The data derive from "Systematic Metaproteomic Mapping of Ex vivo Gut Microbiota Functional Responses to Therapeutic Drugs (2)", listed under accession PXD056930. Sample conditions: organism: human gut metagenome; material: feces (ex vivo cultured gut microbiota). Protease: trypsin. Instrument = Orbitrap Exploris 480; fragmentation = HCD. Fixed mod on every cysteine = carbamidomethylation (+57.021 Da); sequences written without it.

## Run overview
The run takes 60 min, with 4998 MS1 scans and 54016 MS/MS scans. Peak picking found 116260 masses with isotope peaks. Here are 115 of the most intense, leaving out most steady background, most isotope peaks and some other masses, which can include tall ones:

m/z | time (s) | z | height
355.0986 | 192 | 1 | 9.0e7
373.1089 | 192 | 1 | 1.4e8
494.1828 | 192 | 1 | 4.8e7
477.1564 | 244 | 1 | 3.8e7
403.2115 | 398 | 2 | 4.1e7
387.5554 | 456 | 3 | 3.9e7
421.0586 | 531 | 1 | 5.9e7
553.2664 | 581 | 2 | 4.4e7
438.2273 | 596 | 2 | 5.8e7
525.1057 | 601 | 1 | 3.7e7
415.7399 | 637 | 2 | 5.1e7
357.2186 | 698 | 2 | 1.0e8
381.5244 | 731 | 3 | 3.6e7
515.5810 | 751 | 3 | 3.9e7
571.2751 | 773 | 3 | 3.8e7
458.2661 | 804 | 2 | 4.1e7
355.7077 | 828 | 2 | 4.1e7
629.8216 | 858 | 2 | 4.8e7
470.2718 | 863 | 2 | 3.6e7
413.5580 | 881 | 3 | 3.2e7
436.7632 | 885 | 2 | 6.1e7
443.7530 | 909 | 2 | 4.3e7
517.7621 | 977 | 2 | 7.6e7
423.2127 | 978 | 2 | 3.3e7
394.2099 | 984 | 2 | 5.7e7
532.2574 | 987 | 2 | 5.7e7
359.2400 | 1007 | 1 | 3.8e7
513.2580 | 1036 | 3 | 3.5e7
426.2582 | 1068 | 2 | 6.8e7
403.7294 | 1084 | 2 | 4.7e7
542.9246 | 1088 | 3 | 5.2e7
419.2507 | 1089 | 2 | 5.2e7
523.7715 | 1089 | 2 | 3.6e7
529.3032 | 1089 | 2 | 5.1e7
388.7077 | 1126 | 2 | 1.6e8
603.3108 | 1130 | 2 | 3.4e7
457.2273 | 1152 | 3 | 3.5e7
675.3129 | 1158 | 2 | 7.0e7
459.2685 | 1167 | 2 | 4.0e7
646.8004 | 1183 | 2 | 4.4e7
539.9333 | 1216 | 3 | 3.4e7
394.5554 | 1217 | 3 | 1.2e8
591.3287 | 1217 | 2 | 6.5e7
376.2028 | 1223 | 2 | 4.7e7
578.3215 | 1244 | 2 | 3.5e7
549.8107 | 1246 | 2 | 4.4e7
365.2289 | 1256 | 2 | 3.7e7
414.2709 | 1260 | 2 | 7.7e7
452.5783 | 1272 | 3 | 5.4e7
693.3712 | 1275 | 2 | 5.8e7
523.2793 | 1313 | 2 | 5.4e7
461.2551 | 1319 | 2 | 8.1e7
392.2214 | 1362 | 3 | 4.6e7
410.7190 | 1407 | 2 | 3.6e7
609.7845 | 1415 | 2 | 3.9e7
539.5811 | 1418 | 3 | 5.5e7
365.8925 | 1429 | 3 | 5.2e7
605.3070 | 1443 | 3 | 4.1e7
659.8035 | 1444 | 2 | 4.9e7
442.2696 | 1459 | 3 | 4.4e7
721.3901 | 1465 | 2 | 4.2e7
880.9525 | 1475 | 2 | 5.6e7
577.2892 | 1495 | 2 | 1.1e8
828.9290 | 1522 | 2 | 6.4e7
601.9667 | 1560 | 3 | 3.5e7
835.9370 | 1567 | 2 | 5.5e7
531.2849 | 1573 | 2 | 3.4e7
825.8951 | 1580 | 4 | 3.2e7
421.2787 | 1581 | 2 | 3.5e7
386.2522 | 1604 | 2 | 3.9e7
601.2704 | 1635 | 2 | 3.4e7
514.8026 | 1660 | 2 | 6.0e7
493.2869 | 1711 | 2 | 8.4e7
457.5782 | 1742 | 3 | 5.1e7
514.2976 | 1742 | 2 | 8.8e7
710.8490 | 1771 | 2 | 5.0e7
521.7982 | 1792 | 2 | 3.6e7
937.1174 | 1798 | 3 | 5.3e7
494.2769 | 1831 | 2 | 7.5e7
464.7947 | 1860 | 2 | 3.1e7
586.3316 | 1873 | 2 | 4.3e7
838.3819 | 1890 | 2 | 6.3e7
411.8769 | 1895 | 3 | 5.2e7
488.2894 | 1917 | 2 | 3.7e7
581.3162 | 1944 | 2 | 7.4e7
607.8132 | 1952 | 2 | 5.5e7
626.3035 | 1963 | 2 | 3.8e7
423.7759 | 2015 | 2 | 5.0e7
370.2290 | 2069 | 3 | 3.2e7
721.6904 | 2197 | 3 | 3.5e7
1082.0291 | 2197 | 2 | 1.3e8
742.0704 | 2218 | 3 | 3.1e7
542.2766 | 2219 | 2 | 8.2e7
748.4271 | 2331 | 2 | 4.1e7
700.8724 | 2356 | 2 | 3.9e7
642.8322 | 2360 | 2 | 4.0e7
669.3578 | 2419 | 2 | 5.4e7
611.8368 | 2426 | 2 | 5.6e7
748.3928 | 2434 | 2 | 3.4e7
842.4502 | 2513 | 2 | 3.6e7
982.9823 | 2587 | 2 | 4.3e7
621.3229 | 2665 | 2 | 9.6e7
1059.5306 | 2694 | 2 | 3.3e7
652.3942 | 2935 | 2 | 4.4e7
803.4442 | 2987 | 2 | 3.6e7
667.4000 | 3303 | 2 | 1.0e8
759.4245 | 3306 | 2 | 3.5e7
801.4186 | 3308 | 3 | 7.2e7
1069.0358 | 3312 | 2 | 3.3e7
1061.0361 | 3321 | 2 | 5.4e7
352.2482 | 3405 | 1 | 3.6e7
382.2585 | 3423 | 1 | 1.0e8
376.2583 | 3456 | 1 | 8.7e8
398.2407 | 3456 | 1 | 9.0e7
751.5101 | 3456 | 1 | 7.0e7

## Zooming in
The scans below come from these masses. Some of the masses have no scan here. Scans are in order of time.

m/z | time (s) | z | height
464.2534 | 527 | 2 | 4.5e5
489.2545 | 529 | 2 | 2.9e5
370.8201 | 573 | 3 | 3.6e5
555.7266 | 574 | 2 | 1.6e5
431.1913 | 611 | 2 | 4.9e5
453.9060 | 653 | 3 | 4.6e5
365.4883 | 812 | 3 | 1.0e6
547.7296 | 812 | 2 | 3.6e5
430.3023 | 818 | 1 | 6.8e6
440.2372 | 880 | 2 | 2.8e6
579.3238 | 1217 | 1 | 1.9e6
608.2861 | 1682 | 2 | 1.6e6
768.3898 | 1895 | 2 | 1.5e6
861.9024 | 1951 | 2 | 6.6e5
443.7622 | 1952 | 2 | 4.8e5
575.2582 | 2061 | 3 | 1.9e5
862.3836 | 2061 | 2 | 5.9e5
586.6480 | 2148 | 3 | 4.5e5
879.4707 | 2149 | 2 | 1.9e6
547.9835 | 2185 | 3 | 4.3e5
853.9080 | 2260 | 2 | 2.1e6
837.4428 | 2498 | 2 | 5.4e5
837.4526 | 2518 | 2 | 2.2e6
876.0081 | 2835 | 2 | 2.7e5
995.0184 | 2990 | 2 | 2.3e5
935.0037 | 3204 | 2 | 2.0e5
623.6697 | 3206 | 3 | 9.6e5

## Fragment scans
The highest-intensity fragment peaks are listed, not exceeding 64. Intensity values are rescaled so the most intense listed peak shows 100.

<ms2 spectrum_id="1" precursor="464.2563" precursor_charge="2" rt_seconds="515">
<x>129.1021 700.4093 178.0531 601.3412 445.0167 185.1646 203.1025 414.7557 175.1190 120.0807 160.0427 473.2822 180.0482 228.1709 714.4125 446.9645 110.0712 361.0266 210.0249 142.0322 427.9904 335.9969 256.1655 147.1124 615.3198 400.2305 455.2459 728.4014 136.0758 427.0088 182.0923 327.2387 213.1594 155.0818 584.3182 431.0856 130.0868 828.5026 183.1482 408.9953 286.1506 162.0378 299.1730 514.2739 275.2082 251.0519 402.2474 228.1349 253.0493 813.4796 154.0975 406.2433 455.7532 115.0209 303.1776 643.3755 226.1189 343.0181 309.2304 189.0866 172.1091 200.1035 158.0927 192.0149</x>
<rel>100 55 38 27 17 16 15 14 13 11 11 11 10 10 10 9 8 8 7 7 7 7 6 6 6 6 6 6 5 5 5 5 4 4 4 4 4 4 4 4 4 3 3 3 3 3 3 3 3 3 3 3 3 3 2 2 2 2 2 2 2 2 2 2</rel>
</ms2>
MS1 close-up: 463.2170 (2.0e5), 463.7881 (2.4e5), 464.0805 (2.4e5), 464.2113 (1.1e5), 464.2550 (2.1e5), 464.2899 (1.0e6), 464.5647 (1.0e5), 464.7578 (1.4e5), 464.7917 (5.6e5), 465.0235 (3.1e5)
Peak annotations:
158.09 → y1-NH3
172.11 → a2
175.12 → y1
182.09 → b2-H2O
200.10 → b2
286.15 → y2-NH3
303.18 → y2
400.23 → y3
455.25 → precursor-H2O 2+
514.27 → y4
615.32 → y5
728.40 → y6
Top hit: QAITNPQR - fairly confident, 90%

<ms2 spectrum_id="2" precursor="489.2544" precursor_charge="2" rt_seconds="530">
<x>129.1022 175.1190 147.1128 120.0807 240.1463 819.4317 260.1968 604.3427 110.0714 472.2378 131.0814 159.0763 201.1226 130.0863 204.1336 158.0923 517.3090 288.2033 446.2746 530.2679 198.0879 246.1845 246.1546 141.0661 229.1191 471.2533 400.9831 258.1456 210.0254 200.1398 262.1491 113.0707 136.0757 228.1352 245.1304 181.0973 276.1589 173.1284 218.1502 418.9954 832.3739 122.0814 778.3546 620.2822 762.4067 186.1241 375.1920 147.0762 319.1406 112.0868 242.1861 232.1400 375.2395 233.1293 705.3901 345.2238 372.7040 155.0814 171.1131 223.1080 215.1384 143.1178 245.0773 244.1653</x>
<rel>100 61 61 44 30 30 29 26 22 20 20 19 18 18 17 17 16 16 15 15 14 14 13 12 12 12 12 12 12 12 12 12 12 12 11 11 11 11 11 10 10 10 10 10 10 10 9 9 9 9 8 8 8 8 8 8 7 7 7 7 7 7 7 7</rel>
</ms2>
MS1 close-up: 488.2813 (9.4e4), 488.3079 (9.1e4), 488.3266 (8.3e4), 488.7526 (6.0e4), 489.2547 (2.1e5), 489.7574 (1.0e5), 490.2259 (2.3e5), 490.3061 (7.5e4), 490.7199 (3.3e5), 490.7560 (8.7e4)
Peak annotations:
112.09 → R-NH3 immonium
131.08 → a2
141.07 → b2-H2O
158.09 → y1-NH3
159.08 → b2
175.12 → y1
198.09 → b3-H2O
232.14 → y2
345.22 → y3
372.70 → y8-H2O 2+
446.27 → y4
517.31 → y5
604.34 → y6
705.39 → y7
762.41 → y8
819.43 → y9
Top hit: GTGGTSATIGR - confident, 99%

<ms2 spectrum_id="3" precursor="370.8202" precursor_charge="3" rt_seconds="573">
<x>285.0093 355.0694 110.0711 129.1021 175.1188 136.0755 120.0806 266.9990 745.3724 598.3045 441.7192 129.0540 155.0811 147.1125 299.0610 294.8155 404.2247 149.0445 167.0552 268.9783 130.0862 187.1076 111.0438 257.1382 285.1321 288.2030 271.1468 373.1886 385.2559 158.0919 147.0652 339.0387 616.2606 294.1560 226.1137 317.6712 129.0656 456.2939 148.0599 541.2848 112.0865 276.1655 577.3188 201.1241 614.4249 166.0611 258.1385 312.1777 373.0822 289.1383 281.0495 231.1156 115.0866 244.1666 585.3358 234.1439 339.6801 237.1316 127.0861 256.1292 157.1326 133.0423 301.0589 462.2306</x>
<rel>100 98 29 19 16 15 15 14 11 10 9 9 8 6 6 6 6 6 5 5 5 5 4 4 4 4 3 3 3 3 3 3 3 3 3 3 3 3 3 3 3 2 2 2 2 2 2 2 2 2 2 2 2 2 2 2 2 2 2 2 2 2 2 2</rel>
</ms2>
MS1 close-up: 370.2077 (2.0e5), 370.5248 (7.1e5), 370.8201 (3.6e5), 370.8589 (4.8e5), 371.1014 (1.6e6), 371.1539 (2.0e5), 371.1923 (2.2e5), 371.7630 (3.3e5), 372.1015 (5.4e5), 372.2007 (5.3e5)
Peak annotations:
110.07 → H immonium
112.09 → R-NH3 immonium
120.08 → F immonium
133.04 → C(cam) immonium
155.08 → b2-CH4SO
158.09 → y1-NH3
175.12 → y1
312.18 → y2
616.26 → y5
Top hit: M[+15.9949]AEFGSCHR - fairly confident, 90%
Likely also present: AGVHFGHQTR/3 at m/z 370.52, with b2 129.07, y2 276.17, y3 404.22, y4 541.28, y5 598.30, y6 745.37

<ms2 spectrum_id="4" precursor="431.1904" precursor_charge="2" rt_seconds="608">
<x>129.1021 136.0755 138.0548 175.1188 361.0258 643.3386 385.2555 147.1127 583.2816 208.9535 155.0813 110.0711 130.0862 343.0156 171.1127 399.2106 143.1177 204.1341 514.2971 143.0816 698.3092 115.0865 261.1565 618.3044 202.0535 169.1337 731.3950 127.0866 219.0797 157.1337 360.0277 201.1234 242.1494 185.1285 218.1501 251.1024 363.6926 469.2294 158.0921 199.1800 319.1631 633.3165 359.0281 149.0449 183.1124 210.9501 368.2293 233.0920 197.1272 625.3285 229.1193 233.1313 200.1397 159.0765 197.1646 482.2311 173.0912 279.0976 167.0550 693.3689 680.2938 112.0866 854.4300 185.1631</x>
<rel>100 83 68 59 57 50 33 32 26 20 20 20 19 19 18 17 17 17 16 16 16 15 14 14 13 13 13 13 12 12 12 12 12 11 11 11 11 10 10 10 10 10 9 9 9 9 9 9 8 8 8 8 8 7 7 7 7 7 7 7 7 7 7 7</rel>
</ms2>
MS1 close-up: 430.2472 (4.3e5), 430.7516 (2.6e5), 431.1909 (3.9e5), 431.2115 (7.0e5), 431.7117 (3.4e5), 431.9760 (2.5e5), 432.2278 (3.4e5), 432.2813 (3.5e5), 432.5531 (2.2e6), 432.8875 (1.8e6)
Peak annotations:
112.09 → R-NH3 immonium
136.08 → Y immonium
158.09 → y1-NH3
175.12 → y1
251.10 → a2
279.10 → b2
482.23 → y4
583.28 → y5
680.29 → y6-H2O
698.31 → y6
Top hit: YDTYSGR - tentative, 60%

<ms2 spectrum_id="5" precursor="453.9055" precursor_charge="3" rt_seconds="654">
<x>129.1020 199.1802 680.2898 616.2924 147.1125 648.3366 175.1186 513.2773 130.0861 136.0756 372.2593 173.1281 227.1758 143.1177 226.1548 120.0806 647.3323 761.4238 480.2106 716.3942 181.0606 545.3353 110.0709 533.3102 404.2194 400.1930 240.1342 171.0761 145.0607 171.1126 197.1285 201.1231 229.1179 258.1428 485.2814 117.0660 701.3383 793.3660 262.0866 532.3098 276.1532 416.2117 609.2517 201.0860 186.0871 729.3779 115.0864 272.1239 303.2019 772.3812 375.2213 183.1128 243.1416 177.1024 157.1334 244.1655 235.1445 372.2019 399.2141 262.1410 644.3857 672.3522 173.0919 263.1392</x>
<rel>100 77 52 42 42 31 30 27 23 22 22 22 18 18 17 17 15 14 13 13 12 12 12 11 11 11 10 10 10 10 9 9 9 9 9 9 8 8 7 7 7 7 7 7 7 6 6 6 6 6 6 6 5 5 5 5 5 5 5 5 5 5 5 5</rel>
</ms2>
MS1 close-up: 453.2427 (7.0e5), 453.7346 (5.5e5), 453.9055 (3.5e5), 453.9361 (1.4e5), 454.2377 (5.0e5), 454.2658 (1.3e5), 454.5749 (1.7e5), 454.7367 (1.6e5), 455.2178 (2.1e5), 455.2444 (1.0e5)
Peak annotations:
129.10 → y1-H2O
130.09 → y1-NH3
147.11 → y1
235.14 → y4-H2O 2+
372.20 → a3
372.26 → y3
400.19 → b3
485.28 → a4
513.28 → b4
701.34 → b6
716.39 → y7
772.38 → b7
Top hit: NRELMGATDPKK - confident, 98%
Likely also present: GSLDTQGVK/2 at m/z 452.74, with b2 145.06, b3 258.14, y3 303.20, y5 532.31, y6 647.33

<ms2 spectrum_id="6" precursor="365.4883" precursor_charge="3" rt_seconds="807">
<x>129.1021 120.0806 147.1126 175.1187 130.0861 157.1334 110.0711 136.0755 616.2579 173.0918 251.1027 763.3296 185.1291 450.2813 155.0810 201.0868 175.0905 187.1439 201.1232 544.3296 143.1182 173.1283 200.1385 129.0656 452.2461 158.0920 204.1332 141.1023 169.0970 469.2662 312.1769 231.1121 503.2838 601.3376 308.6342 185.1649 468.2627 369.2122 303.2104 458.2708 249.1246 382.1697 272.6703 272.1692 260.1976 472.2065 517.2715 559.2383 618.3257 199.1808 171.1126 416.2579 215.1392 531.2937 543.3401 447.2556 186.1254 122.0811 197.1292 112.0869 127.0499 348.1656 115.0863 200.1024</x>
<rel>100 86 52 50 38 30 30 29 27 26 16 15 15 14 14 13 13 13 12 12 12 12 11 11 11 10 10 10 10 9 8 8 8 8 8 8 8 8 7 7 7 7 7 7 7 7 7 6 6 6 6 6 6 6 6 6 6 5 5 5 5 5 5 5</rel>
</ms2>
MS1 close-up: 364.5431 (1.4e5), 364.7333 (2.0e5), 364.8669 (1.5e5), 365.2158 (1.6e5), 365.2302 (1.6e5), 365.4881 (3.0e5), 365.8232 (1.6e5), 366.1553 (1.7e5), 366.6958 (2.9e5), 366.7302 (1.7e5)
Relative to scan 3, this peptide measures about 16.00 Da lighter. Shared peaks include scan 3's y1, y2 and y5.
Peak annotations:
110.07 → H immonium
112.09 → R-NH3 immonium
120.08 → F immonium
158.09 → y1-NH3
175.09 → a2
175.12 → y1
308.63 → y5 2+
312.18 → y2
382.17 → y6 2+
472.21 → y3
559.24 → y4
616.26 → y5
763.33 → y6
Top hit: MAEFGSCHR - confident, 99%

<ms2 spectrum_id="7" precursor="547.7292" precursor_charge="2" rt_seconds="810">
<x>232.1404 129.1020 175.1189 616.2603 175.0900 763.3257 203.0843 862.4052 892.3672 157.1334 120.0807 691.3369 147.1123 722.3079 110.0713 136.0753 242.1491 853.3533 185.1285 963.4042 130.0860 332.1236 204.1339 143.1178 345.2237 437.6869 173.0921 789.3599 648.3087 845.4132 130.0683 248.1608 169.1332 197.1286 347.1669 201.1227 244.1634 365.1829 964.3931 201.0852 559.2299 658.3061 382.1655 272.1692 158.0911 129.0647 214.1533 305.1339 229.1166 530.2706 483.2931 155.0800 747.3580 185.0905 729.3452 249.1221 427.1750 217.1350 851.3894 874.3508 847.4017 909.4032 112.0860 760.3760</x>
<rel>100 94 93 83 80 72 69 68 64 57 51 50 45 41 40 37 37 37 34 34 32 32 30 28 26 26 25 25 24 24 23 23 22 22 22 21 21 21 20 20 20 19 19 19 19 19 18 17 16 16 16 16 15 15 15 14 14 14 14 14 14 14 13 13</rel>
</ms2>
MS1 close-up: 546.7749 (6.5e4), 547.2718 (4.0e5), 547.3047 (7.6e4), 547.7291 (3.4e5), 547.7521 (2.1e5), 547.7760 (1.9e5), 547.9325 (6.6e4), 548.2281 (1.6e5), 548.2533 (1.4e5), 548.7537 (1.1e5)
Same neutral mass as scan 6, at another charge and at about the same time. Shared peaks include that scan's y1, y4, y5, y6 and y6 2+.
Peak annotations:
110.07 → H immonium
112.09 → R-NH3 immonium
120.08 → F immonium
158.09 → y1-NH3
175.09 → a2
175.12 → y1
203.08 → b2
332.12 → b3
382.17 → y6 2+
437.69 → y7-H2O 2+
559.23 → y4
616.26 → y5
763.33 → y6
874.35 → y7-H2O
892.37 → y7
963.40 → y8
Top hit: MAEFGSCHR - confident, 99%

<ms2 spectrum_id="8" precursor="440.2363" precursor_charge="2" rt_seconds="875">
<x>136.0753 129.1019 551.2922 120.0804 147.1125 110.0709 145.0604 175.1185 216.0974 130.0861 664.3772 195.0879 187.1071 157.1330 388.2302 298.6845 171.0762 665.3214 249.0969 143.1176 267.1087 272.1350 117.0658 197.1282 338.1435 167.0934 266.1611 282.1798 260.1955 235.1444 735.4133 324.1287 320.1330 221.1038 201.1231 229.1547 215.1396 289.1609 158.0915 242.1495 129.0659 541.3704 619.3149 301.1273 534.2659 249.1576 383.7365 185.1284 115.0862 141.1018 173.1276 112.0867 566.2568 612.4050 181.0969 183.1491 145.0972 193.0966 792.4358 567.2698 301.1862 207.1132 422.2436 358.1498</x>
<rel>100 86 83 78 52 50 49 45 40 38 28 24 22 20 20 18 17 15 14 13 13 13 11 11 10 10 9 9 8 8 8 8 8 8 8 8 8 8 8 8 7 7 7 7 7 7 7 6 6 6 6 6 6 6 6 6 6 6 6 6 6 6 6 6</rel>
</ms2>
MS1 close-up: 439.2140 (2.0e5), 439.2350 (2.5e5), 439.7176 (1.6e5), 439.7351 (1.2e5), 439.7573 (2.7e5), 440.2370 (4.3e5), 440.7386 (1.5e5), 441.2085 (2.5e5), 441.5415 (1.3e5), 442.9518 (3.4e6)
Peak annotations:
112.09 → R-NH3 immonium
117.07 → a2
136.08 → Y immonium
145.06 → b2
158.09 → y1-NH3
175.12 → y1
216.10 → b3
242.15 → internal-GAI
272.14 → y2-NH3
289.16 → y2
388.23 → y3
534.27 → y4-NH3
551.29 → y4
664.38 → y5
735.41 → y6
792.44 → y7
Top hit: SGAIYVNR - confident, 99%

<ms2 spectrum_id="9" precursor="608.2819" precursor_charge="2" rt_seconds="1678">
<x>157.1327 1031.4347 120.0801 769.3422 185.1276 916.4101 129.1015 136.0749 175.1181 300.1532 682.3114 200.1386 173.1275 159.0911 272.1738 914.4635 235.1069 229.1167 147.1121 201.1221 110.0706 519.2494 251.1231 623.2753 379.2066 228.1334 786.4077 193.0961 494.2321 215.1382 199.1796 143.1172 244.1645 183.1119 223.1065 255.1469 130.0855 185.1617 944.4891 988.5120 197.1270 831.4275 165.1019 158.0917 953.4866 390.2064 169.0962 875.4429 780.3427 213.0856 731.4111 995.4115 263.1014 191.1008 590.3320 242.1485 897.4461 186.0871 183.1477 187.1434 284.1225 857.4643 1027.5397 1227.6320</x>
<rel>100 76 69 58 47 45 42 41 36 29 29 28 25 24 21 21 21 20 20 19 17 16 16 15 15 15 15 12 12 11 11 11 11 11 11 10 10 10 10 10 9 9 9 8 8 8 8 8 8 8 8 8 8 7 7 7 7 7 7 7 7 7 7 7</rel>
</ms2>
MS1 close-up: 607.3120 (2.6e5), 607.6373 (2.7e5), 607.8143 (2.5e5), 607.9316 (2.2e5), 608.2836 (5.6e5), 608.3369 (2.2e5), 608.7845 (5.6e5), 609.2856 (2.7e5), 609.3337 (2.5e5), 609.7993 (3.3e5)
Peak annotations:
120.08 → F immonium
136.07 → Y immonium
157.13 → a2
158.09 → y1-NH3
175.12 → y1
185.13 → b2
201.12 → internal-LD-CO
229.12 → internal-LD
235.11 → internal-FS
263.10 → internal-DF
300.15 → b3
390.21 → y3
519.25 → y4
682.31 → y5
769.34 → y6
916.41 → y7
1031.43 → y8
Top hit: ALDFSYEQSR - confident, 99%

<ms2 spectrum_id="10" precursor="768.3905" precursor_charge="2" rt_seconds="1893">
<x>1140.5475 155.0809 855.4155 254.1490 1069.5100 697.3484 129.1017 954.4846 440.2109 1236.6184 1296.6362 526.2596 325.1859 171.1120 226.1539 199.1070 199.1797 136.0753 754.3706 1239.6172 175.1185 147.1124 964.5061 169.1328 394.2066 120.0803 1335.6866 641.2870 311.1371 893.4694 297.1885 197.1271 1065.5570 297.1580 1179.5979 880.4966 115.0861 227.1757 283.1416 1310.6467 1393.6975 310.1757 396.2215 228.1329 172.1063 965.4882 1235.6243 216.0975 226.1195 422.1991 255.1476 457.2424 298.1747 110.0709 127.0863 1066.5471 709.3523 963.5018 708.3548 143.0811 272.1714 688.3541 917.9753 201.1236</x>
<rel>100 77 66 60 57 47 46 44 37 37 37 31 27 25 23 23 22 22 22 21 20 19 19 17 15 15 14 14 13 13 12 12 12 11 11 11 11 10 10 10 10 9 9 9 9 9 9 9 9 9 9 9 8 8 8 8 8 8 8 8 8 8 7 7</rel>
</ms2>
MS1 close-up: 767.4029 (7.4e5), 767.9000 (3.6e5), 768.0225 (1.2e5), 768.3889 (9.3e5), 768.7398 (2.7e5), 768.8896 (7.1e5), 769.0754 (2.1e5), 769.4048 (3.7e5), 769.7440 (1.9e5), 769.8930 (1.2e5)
Peak annotations:
115.09 → a2
127.09 → internal-PG-CO
136.08 → Y immonium
143.08 → b2
155.08 → internal-PG
171.11 → internal-VA
175.12 → y1
201.12 → internal-VT
226.12 → internal-APG
228.13 → internal-GVA
254.15 → internal-PGV
297.16 → b4
325.19 → internal-APGV
396.22 → b5
440.21 → internal-PGVAD
526.26 → y4
641.29 → y5
697.35 → y13 2+
754.37 → y6
855.42 → y7
954.48 → y8
1069.51 → y9
1140.55 → y10
1239.62 → y11
1296.64 → y12
1393.70 → y13
Top hit: AAPGVADVTLDYSTR - confident, 99%

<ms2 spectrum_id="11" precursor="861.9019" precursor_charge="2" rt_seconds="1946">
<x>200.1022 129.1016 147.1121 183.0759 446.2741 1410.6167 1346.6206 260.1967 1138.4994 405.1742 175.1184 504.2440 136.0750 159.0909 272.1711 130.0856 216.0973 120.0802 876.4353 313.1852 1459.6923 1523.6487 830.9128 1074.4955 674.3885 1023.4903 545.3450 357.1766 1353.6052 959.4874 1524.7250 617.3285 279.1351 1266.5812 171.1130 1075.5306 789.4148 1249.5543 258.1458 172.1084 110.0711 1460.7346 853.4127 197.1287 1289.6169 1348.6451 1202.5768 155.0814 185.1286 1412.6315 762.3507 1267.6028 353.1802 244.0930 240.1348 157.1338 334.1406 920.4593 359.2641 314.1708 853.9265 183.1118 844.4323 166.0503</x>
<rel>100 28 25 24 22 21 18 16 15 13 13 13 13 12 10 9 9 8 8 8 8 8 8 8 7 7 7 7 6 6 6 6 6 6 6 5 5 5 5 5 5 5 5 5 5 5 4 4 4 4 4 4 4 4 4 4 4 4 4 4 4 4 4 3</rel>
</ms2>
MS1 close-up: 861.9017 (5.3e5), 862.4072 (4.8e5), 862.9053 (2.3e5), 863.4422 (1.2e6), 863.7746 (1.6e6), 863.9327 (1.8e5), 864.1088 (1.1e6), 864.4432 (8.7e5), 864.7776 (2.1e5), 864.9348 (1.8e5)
Peak annotations:
129.10 → y1-H2O
130.09 → y1-NH3
147.11 → y1
159.09 → W immonium
171.11 → internal-IG
172.11 → a2
183.08 → b2-NH3
200.10 → b2
216.10 → internal-SQ
240.13 → internal-IGS-H2O
244.09 → internal-QD
258.15 → internal-IGS
260.20 → y2
313.19 → b3
353.18 → b4-NH3
446.27 → y3
545.35 → y4
674.39 → y5
762.35 → y13 2+
789.41 → y6
876.44 → y7
959.49 → y8-CH4SO
1023.49 → y8
1138.50 → y9
1249.55 → y10-NH3
1266.58 → y10
1346.62 → y12-CH4SO
1353.61 → y11
1410.62 → y12
Top hit: AQIGSQDM[+15.9949]SDEVWLK - confident, 99%

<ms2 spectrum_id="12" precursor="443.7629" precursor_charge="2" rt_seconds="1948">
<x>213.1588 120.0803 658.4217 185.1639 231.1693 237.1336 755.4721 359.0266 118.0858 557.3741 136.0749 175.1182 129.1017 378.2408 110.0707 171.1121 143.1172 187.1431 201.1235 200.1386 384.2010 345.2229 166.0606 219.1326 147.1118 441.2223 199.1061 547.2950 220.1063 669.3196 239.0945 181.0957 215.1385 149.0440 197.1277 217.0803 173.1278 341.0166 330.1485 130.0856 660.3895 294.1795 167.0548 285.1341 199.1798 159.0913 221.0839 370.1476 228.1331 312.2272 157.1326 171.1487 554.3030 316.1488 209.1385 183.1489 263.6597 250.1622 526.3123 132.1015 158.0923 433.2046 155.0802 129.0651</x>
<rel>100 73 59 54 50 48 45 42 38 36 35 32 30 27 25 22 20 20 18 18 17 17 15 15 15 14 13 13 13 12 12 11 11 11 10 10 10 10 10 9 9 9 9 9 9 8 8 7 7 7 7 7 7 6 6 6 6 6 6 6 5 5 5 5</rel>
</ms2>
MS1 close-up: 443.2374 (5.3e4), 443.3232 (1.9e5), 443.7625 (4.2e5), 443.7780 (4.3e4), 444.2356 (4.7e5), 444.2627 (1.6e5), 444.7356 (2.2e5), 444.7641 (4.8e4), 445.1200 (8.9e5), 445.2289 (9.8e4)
Peak annotations:
158.09 → y1-NH3
175.12 → y1
330.15 → b3
345.22 → y3
378.24 → y7 2+
557.37 → y5
658.42 → y6
755.47 → y7
Top hit: MPTIVGLR - fairly confident, 95%

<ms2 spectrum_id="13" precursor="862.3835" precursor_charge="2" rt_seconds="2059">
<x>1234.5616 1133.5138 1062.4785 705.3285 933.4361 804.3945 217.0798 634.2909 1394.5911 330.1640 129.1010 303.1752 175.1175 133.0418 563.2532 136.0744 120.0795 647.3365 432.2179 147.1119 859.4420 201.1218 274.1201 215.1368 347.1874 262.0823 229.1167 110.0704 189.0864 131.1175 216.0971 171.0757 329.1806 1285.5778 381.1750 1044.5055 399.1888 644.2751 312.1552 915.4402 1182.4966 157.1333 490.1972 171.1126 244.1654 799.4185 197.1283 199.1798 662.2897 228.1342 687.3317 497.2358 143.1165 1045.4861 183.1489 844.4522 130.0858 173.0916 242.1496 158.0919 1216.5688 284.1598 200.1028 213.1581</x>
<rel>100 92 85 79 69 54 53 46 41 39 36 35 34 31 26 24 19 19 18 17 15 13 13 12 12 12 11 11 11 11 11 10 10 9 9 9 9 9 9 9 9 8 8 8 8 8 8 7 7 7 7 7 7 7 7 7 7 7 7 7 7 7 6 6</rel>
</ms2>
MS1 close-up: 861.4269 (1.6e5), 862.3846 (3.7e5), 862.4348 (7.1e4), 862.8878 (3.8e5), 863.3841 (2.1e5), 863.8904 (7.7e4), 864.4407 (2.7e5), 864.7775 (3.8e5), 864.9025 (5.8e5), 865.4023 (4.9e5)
Peak annotations:
133.04 → C(cam) immonium
143.12 → internal-VA-CO
158.09 → y1-NH3
171.11 → internal-VA
173.09 → internal-TA
175.12 → y1
189.09 → a2
201.12 → internal-DL-CO
217.08 → b2
229.12 → internal-DL
242.15 → internal-VAA
262.08 → internal-CT
274.12 → internal-LC
303.18 → y2
312.16 → b3-H2O
330.16 → b3
432.22 → y3
490.20 → b4
563.25 → y4
634.29 → y5
705.33 → y6
804.39 → y7
933.44 → y8
1062.48 → y9
1133.51 → y10
1234.56 → y11
1394.59 → y12
Top hit: TDLCTAEEVAAMEQR - confident, 99%

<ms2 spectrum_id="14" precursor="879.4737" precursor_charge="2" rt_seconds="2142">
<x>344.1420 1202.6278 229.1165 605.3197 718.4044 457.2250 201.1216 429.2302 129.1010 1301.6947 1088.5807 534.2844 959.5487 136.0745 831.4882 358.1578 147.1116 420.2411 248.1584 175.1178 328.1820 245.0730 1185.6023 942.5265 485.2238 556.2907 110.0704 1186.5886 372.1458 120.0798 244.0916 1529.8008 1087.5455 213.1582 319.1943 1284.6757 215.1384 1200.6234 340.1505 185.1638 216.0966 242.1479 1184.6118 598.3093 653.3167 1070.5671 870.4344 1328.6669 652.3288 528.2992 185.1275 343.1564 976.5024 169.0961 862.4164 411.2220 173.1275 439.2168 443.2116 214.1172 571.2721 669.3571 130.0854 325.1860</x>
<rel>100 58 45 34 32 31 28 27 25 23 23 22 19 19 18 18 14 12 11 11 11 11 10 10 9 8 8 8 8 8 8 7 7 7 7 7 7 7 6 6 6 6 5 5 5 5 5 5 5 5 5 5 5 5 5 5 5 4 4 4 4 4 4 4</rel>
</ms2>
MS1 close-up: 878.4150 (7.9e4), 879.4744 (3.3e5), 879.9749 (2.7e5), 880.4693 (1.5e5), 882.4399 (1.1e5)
Peak annotations:
129.10 → y1-H2O
130.09 → y1-NH3
147.11 → y1
185.13 → internal-LA
185.16 → internal-LV-CO
201.12 → a2
213.16 → internal-LV
214.12 → internal-VN
216.10 → internal-NT
229.12 → b2
242.15 → internal-QI
244.09 → internal-NE
245.07 → internal-ED
248.16 → y2
319.19 → y3
328.18 → internal-DLV
343.16 → internal-VNE
344.14 → b3
358.16 → internal-EDL
372.15 → internal-NEQ
420.24 → y4
429.23 → a4
439.22 → b4-H2O
457.23 → b4
528.30 → a5
534.28 → y5
556.29 → b5
605.32 → y6
652.33 → b6-H2O
718.40 → y7
831.49 → y8
959.55 → y9
1070.57 → y10-H2O
1088.58 → y10
1184.61 → y11-H2O
1185.60 → y11-NH3
1202.63 → y11
1284.68 → y12-NH3
1301.69 → y12
1529.80 → y14
Top hit: VEDLVNEQILANTATK - fairly confident, 90%

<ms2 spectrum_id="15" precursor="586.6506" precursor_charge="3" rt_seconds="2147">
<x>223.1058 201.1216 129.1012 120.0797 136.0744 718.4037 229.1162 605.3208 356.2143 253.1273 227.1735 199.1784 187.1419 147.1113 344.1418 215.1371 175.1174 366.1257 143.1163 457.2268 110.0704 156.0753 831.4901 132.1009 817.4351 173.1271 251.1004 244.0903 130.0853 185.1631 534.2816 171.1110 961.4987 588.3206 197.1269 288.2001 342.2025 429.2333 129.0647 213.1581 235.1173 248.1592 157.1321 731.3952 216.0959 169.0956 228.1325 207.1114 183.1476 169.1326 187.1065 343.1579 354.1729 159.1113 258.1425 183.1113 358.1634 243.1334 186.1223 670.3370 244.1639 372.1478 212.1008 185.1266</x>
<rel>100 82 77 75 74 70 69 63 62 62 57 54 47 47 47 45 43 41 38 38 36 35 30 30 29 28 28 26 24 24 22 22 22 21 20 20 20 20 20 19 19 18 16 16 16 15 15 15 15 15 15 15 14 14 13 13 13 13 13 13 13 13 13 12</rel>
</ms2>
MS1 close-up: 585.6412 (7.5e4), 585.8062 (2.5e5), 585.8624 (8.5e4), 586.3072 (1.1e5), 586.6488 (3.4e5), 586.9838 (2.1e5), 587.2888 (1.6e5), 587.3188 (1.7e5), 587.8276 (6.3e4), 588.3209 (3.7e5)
The same neutral mass as scan 14, in a different charge state and at about the same time. Recurring here: that scan's b3, b4, y1, y2, y5, y6, y7 and y8.
Peak annotations:
129.10 → y1-H2O
130.09 → y1-NH3
147.11 → y1
201.12 → a2
229.12 → b2
248.16 → y2
343.16 → internal-VNE
344.14 → b3
372.15 → internal-NEQ
429.23 → a4
457.23 → b4
534.28 → y5
605.32 → y6
670.34 → b6
718.40 → y7
831.49 → y8
Top hit: VEDLVNEQILANTATK - confident, 99%

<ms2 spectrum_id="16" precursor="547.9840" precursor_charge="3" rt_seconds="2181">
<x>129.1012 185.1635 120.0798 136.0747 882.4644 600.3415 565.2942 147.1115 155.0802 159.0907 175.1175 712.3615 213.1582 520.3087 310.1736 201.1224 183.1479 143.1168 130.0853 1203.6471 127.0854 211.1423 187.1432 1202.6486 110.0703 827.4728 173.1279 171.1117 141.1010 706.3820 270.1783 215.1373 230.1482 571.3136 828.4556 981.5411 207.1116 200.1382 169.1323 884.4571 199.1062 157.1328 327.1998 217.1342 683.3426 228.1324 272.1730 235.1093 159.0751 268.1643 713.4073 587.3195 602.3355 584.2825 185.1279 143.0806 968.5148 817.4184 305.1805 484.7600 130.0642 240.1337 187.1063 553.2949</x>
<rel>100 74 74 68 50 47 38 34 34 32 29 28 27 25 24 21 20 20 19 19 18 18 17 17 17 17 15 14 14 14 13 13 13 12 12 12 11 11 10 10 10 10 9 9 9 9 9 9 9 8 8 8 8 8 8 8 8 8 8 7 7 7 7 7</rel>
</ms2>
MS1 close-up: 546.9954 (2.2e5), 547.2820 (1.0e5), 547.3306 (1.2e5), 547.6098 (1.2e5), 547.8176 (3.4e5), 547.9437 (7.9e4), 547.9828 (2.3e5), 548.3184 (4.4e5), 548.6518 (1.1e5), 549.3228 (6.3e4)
Peak annotations:
129.10 → y1-H2O
130.09 → y1-NH3
136.07 → Y immonium
147.11 → y1
159.09 → W immonium
183.15 → a2
211.14 → b2
268.16 → internal-PGL
310.17 → y2
327.20 → internal-PTK
520.31 → y4
683.34 → internal-PGLTQW
706.38 → y5
817.42 → y6-NH3
1202.65 → y10
1203.65 → y10 isotope
Top hit: LPTKPGLTQWPIYK - confident, 99%

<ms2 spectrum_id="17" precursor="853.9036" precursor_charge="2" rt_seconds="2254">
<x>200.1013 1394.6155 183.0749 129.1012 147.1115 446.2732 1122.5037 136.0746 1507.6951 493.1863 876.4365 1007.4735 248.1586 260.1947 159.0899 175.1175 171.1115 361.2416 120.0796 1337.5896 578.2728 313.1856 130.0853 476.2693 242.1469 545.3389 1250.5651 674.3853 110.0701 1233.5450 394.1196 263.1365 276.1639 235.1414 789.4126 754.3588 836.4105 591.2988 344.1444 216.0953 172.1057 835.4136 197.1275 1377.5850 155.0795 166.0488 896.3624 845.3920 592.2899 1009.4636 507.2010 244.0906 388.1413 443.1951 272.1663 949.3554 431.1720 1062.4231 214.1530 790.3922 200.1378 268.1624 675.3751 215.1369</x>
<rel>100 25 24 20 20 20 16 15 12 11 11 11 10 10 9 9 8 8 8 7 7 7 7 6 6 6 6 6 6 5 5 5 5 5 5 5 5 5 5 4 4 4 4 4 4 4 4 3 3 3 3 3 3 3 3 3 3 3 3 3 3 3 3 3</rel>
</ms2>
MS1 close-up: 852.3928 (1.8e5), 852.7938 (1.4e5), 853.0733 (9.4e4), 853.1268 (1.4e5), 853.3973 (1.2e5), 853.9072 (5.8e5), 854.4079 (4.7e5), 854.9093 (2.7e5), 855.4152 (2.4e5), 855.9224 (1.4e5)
Relative to scan 11, the neutral mass is about 16.00 Da lighter. Recurring here: scan 11's b3, y1, y2, y3, y4, y5, y6 and y7. Moved by the same mass: scan 11's y8 to 1007.47, y9 to 1122.50, y10 to 1250.57, y11 to 1337.59, y12 to 1394.62.
Peak annotations:
129.10 → y1-H2O
130.09 → y1-NH3
147.11 → y1
159.09 → W immonium
171.11 → internal-IG
172.11 → a2
183.07 → b2-NH3
200.10 → b2
214.15 → internal-QI-CO
216.10 → internal-SQ
242.15 → internal-QI
244.09 → internal-QD
260.19 → y2
313.19 → b3
344.14 → internal-DEV
388.14 → internal-GSQD
431.17 → internal-SDEV
446.27 → y3
545.34 → y4
674.39 → y5
754.36 → y13 2+
789.41 → y6
845.39 → precursor-NH3 2+
876.44 → y7
1007.47 → y8
1122.50 → y9
1233.55 → y10-NH3
1250.57 → y10
1337.59 → y11
1377.59 → y12-NH3
1394.62 → y12
1507.70 → y13
Top hit: AQIGSQDMSDEVWLK - confident, 99%

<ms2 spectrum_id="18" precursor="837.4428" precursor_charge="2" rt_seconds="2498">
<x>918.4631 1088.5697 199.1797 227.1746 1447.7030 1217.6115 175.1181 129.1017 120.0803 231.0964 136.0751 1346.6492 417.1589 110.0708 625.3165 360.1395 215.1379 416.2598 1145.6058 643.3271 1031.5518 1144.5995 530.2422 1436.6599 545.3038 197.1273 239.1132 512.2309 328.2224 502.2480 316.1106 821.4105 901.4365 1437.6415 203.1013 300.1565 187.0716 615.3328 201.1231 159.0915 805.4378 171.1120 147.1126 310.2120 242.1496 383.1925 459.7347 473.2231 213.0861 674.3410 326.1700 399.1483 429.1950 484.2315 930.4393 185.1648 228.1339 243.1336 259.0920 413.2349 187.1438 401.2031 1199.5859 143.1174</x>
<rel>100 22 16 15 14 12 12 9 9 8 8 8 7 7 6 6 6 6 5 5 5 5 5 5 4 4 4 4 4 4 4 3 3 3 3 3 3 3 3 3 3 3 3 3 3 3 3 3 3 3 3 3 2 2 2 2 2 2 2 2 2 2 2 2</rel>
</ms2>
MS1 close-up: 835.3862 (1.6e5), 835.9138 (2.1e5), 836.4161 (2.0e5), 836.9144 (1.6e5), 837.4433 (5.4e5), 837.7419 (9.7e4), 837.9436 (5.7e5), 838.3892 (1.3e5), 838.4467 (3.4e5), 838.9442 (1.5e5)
Peak annotations:
120.08 → F immonium
143.12 → internal-GI-CO
171.11 → internal-GI
175.12 → y1
187.07 → internal-EG
187.14 → internal-LT-CO
197.13 → internal-LT-H2O
199.18 → a2
203.10 → internal-TE-CO
213.09 → internal-TE-H2O
215.14 → internal-LT
227.17 → b2
231.10 → internal-TE
242.15 → internal-GAL
259.09 → internal-EE
300.16 → internal-EGI
310.21 → b3-H2O
316.11 → internal-EEG
328.22 → b3
360.14 → internal-TEE
416.26 → y4
417.16 → internal-TEEG
429.20 → internal-EEGI
459.73 → y8 2+
473.22 → internal-LTEE
545.30 → y5
615.33 → a6
625.32 → b6-H2O
643.33 → b6
674.34 → y6
821.41 → y7
901.44 → y8-NH3
918.46 → y8
1031.55 → y9
1088.57 → y10
1217.61 → y11
1346.65 → y12
1447.70 → y13
Top hit: ILTEEGIPFEEGALR - confident, 99%

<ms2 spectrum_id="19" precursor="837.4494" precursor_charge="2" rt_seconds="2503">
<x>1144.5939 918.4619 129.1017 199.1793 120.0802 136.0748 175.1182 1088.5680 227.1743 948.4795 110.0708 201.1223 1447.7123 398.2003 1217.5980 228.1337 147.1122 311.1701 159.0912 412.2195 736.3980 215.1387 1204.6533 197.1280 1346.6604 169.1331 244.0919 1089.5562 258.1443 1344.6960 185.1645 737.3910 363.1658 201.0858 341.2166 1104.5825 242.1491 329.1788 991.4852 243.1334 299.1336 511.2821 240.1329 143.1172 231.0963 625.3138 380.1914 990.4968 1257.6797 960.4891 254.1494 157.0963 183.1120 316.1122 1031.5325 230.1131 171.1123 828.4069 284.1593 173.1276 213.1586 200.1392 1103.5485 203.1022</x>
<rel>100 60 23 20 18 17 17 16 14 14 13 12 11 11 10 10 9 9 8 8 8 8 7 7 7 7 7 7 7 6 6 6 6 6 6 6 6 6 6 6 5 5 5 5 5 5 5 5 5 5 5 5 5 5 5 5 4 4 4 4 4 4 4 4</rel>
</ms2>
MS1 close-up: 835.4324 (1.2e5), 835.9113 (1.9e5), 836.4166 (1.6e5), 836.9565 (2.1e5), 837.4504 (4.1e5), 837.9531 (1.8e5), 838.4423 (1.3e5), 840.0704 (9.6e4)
Same precursor as scan 18 and at about the same time. Shared peaks include scan 18's b2, y1, y8, y9, y10, y11, y12 and y13.
Peak annotations:
120.08 → F immonium
175.12 → y1
199.18 → a2
227.17 → b2
242.15 → internal-GAL
316.11 → internal-EEG
625.31 → b6-H2O
918.46 → y8
1031.53 → y9
1088.57 → y10
1217.60 → y11
1346.66 → y12
1447.71 → y13
Top hit: ILTEEGIPFEEGALR - fairly confident, 90%
Likely also present: AGVTSIPVPDEYVLGR/2 at m/z 836.95, with b3 228.13, b4 329.18, y6 736.40, y8 948.48, y10 1144.59, y11 1257.68

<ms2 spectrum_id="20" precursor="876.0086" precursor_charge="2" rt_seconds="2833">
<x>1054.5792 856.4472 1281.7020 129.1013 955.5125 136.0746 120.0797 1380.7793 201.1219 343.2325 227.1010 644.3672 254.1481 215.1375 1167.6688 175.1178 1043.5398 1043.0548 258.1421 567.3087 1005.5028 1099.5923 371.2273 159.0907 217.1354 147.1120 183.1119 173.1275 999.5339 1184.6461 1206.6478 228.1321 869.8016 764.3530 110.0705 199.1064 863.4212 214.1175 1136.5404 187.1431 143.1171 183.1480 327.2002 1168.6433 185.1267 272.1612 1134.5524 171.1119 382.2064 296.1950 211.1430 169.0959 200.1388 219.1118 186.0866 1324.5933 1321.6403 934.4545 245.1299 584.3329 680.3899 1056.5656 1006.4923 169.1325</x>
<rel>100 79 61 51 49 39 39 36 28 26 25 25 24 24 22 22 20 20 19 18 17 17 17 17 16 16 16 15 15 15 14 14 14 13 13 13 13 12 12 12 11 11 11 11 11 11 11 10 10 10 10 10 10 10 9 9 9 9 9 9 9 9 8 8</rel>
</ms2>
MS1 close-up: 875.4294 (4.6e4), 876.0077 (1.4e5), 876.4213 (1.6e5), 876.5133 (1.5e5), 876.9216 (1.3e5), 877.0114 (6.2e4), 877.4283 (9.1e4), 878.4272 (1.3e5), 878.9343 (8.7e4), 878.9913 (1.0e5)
Peak annotations:
175.12 → y1
187.14 → a2
200.14 → internal-NI-CO
214.12 → internal-VN
215.14 → b2
228.13 → internal-NI
254.15 → b3-H2O
258.14 → internal-TGV
272.16 → b3
296.20 → internal-VVP
327.20 → internal-VNI
343.23 → a4
371.23 → b4
567.31 → b6-NH3
584.33 → b6
644.37 → y6
680.39 → b7-NH3
856.45 → y8
955.51 → y9
1054.58 → y10
1167.67 → y11
1281.70 → y12
1380.78 → y13
Top hit: LTGVVNIVVPDAELVGR - confident, 99%

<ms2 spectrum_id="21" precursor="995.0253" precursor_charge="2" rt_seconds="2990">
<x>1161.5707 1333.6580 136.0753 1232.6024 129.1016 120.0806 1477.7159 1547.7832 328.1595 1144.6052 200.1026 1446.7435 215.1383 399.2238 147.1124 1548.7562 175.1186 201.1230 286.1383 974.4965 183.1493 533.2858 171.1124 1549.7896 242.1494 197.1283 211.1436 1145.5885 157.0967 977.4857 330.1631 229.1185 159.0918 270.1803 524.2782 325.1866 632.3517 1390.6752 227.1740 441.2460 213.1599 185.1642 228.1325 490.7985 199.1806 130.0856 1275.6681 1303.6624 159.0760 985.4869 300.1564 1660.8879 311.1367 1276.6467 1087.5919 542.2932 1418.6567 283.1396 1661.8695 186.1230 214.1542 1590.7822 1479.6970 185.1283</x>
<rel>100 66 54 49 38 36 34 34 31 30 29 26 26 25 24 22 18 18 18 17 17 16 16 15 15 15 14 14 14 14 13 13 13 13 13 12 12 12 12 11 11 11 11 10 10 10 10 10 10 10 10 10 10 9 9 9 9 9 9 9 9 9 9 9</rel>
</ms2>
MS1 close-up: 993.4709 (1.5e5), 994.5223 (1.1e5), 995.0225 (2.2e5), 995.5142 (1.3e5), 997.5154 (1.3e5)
Peak annotations:
129.10 → y1-H2O
130.09 → y1-NH3
147.11 → y1
171.11 → b2
270.18 → b3
399.22 → b4
533.29 → y5
632.35 → y6
974.50 → y9
1087.59 → y10
1144.61 → y11
1275.67 → y12
1390.68 → y13
1477.72 → y14
1590.78 → y15
Top hit: IGVEISDMGLENVVSEGIK - fairly confident, 90%
Likely also present: AQQLTLTAPEMTALVGGMR/2 at m/z 994.52, with y1 175.12, b2 200.10, b3 328.16, b4 441.25, b5 542.29, y11 1161.57, y12 1232.60, y13 1333.66, y14 1446.74, y15 1547.78

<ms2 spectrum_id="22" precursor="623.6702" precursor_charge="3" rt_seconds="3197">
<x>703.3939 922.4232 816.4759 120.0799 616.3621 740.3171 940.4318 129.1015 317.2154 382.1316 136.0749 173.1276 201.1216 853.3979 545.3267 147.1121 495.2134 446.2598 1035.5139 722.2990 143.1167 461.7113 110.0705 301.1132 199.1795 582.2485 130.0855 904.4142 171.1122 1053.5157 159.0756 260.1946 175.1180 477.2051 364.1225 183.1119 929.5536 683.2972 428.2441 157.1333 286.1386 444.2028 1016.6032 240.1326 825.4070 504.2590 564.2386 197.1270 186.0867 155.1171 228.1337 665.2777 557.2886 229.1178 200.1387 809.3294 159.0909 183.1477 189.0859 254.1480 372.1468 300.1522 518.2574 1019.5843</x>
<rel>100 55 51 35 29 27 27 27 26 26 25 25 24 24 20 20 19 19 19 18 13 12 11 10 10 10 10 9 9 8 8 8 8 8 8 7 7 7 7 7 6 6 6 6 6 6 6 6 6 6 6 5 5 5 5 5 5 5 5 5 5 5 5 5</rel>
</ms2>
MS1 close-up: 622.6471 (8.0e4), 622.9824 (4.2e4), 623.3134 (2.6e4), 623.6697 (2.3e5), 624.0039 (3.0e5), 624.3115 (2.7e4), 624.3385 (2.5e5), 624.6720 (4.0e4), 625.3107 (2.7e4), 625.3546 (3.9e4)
Peak annotations:
110.07 → H immonium
129.10 → y1-H2O
130.09 → y1-NH3
143.12 → internal-GL-CO
147.11 → y1
159.08 → internal-TG
171.11 → internal-GL
173.13 → internal-IS-CO
183.11 → internal-IS-H2O
189.09 → internal-ST
201.12 → internal-IS
229.12 → internal-VE
260.19 → y2
286.14 → internal-VEG
300.15 → internal-AVE
317.22 → y3
364.12 → b3-H2O
382.13 → b3
428.24 → y4-H2O
446.26 → y4
461.71 → b9-H2O 2+
477.21 → b4-H2O
495.21 → b4
518.26 → b10-H2O 2+
545.33 → y5
564.24 → b5-H2O
582.25 → b5
616.36 → y6
665.28 → b6-H2O
683.30 → b6
703.39 → y7
722.30 → b7-H2O
740.32 → b7
816.48 → y8
825.41 → a8
853.40 → b8
922.42 → b9-H2O
929.55 → y9
940.43 → b9
1016.60 → y10
1035.51 → b10-H2O
1053.52 → b10
Top hit: EDHISTGLSLLSAVEGLK - confident, 99%

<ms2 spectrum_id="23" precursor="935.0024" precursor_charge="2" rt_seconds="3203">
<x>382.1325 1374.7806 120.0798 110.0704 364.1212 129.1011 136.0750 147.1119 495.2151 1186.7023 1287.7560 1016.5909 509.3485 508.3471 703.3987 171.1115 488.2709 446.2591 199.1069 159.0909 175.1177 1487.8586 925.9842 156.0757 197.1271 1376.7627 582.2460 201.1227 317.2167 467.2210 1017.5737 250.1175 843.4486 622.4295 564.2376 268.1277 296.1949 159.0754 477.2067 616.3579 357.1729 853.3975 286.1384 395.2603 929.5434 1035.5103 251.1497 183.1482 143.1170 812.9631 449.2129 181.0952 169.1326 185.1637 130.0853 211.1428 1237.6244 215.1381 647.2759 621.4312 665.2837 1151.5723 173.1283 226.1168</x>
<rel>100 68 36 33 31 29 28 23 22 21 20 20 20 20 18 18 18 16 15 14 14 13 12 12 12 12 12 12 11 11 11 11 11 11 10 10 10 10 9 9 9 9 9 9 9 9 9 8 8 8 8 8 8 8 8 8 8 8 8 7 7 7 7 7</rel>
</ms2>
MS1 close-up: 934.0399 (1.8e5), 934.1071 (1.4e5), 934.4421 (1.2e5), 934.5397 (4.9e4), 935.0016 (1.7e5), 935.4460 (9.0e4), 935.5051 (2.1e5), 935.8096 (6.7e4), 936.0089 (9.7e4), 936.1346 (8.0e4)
The same neutral mass as scan 22, in a different charge state and at about the same time. Recurring here: scan 22's b5, b8, y1, y3, y4, y6, y7 and y10.
Peak annotations:
110.07 → H immonium
129.10 → y1-H2O
130.09 → y1-NH3
143.12 → internal-GL-CO
147.11 → y1
159.08 → internal-TG
171.11 → internal-GL
173.13 → internal-IS-CO
201.12 → internal-IS
251.15 → internal-HI
268.13 → internal-VEG-H2O
286.14 → internal-VEG
317.22 → y3
357.17 → internal-AVEG
364.12 → b3-H2O
382.13 → b3
446.26 → y4
467.22 → a4
477.21 → b4-H2O
495.22 → b4
564.24 → b5-H2O
582.25 → b5
616.36 → y6
665.28 → b6-H2O
703.40 → y7
812.96 → y16 2+
853.40 → b8
925.98 → precursor-H2O 2+
1016.59 → y10
1035.51 → b10-H2O
1186.70 → y12
1287.76 → y13
1374.78 → y14
1487.86 → y15
Top hit: EDHISTGLSLLSAVEGLK - confident, 99%

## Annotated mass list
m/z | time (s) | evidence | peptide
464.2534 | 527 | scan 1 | QAITNPQR
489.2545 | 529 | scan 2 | GTGGTSATIGR
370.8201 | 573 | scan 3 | M[+15.9949]AEFGSCHR
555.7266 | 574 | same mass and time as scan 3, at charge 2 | M[+15.9949]AEFGSCHR
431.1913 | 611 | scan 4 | YDTYSGR (uncertain)
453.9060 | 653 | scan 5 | NRELMGATDPKK
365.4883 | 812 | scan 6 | MAEFGSCHR
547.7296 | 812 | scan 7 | MAEFGSCHR
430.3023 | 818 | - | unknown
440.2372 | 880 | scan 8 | SGAIYVNR
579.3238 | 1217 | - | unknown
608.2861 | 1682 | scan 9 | ALDFSYEQSR
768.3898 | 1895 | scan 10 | AAPGVADVTLDYSTR
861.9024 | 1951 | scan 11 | AQIGSQDM[+15.9949]SDEVWLK
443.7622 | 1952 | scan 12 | MPTIVGLR
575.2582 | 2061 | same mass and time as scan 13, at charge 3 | TDLCTAEEVAAMEQR
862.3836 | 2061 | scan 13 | TDLCTAEEVAAMEQR
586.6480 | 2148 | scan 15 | VEDLVNEQILANTATK
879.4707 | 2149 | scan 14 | VEDLVNEQILANTATK
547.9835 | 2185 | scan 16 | LPTKPGLTQWPIYK
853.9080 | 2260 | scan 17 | AQIGSQDMSDEVWLK
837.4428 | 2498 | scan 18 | ILTEEGIPFEEGALR
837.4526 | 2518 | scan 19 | ILTEEGIPFEEGALR
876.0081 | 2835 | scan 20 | LTGVVNIVVPDAELVGR
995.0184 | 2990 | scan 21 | IGVEISDMGLENVVSEGIK
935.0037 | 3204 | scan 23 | EDHISTGLSLLSAVEGLK
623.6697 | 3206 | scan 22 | EDHISTGLSLLSAVEGLK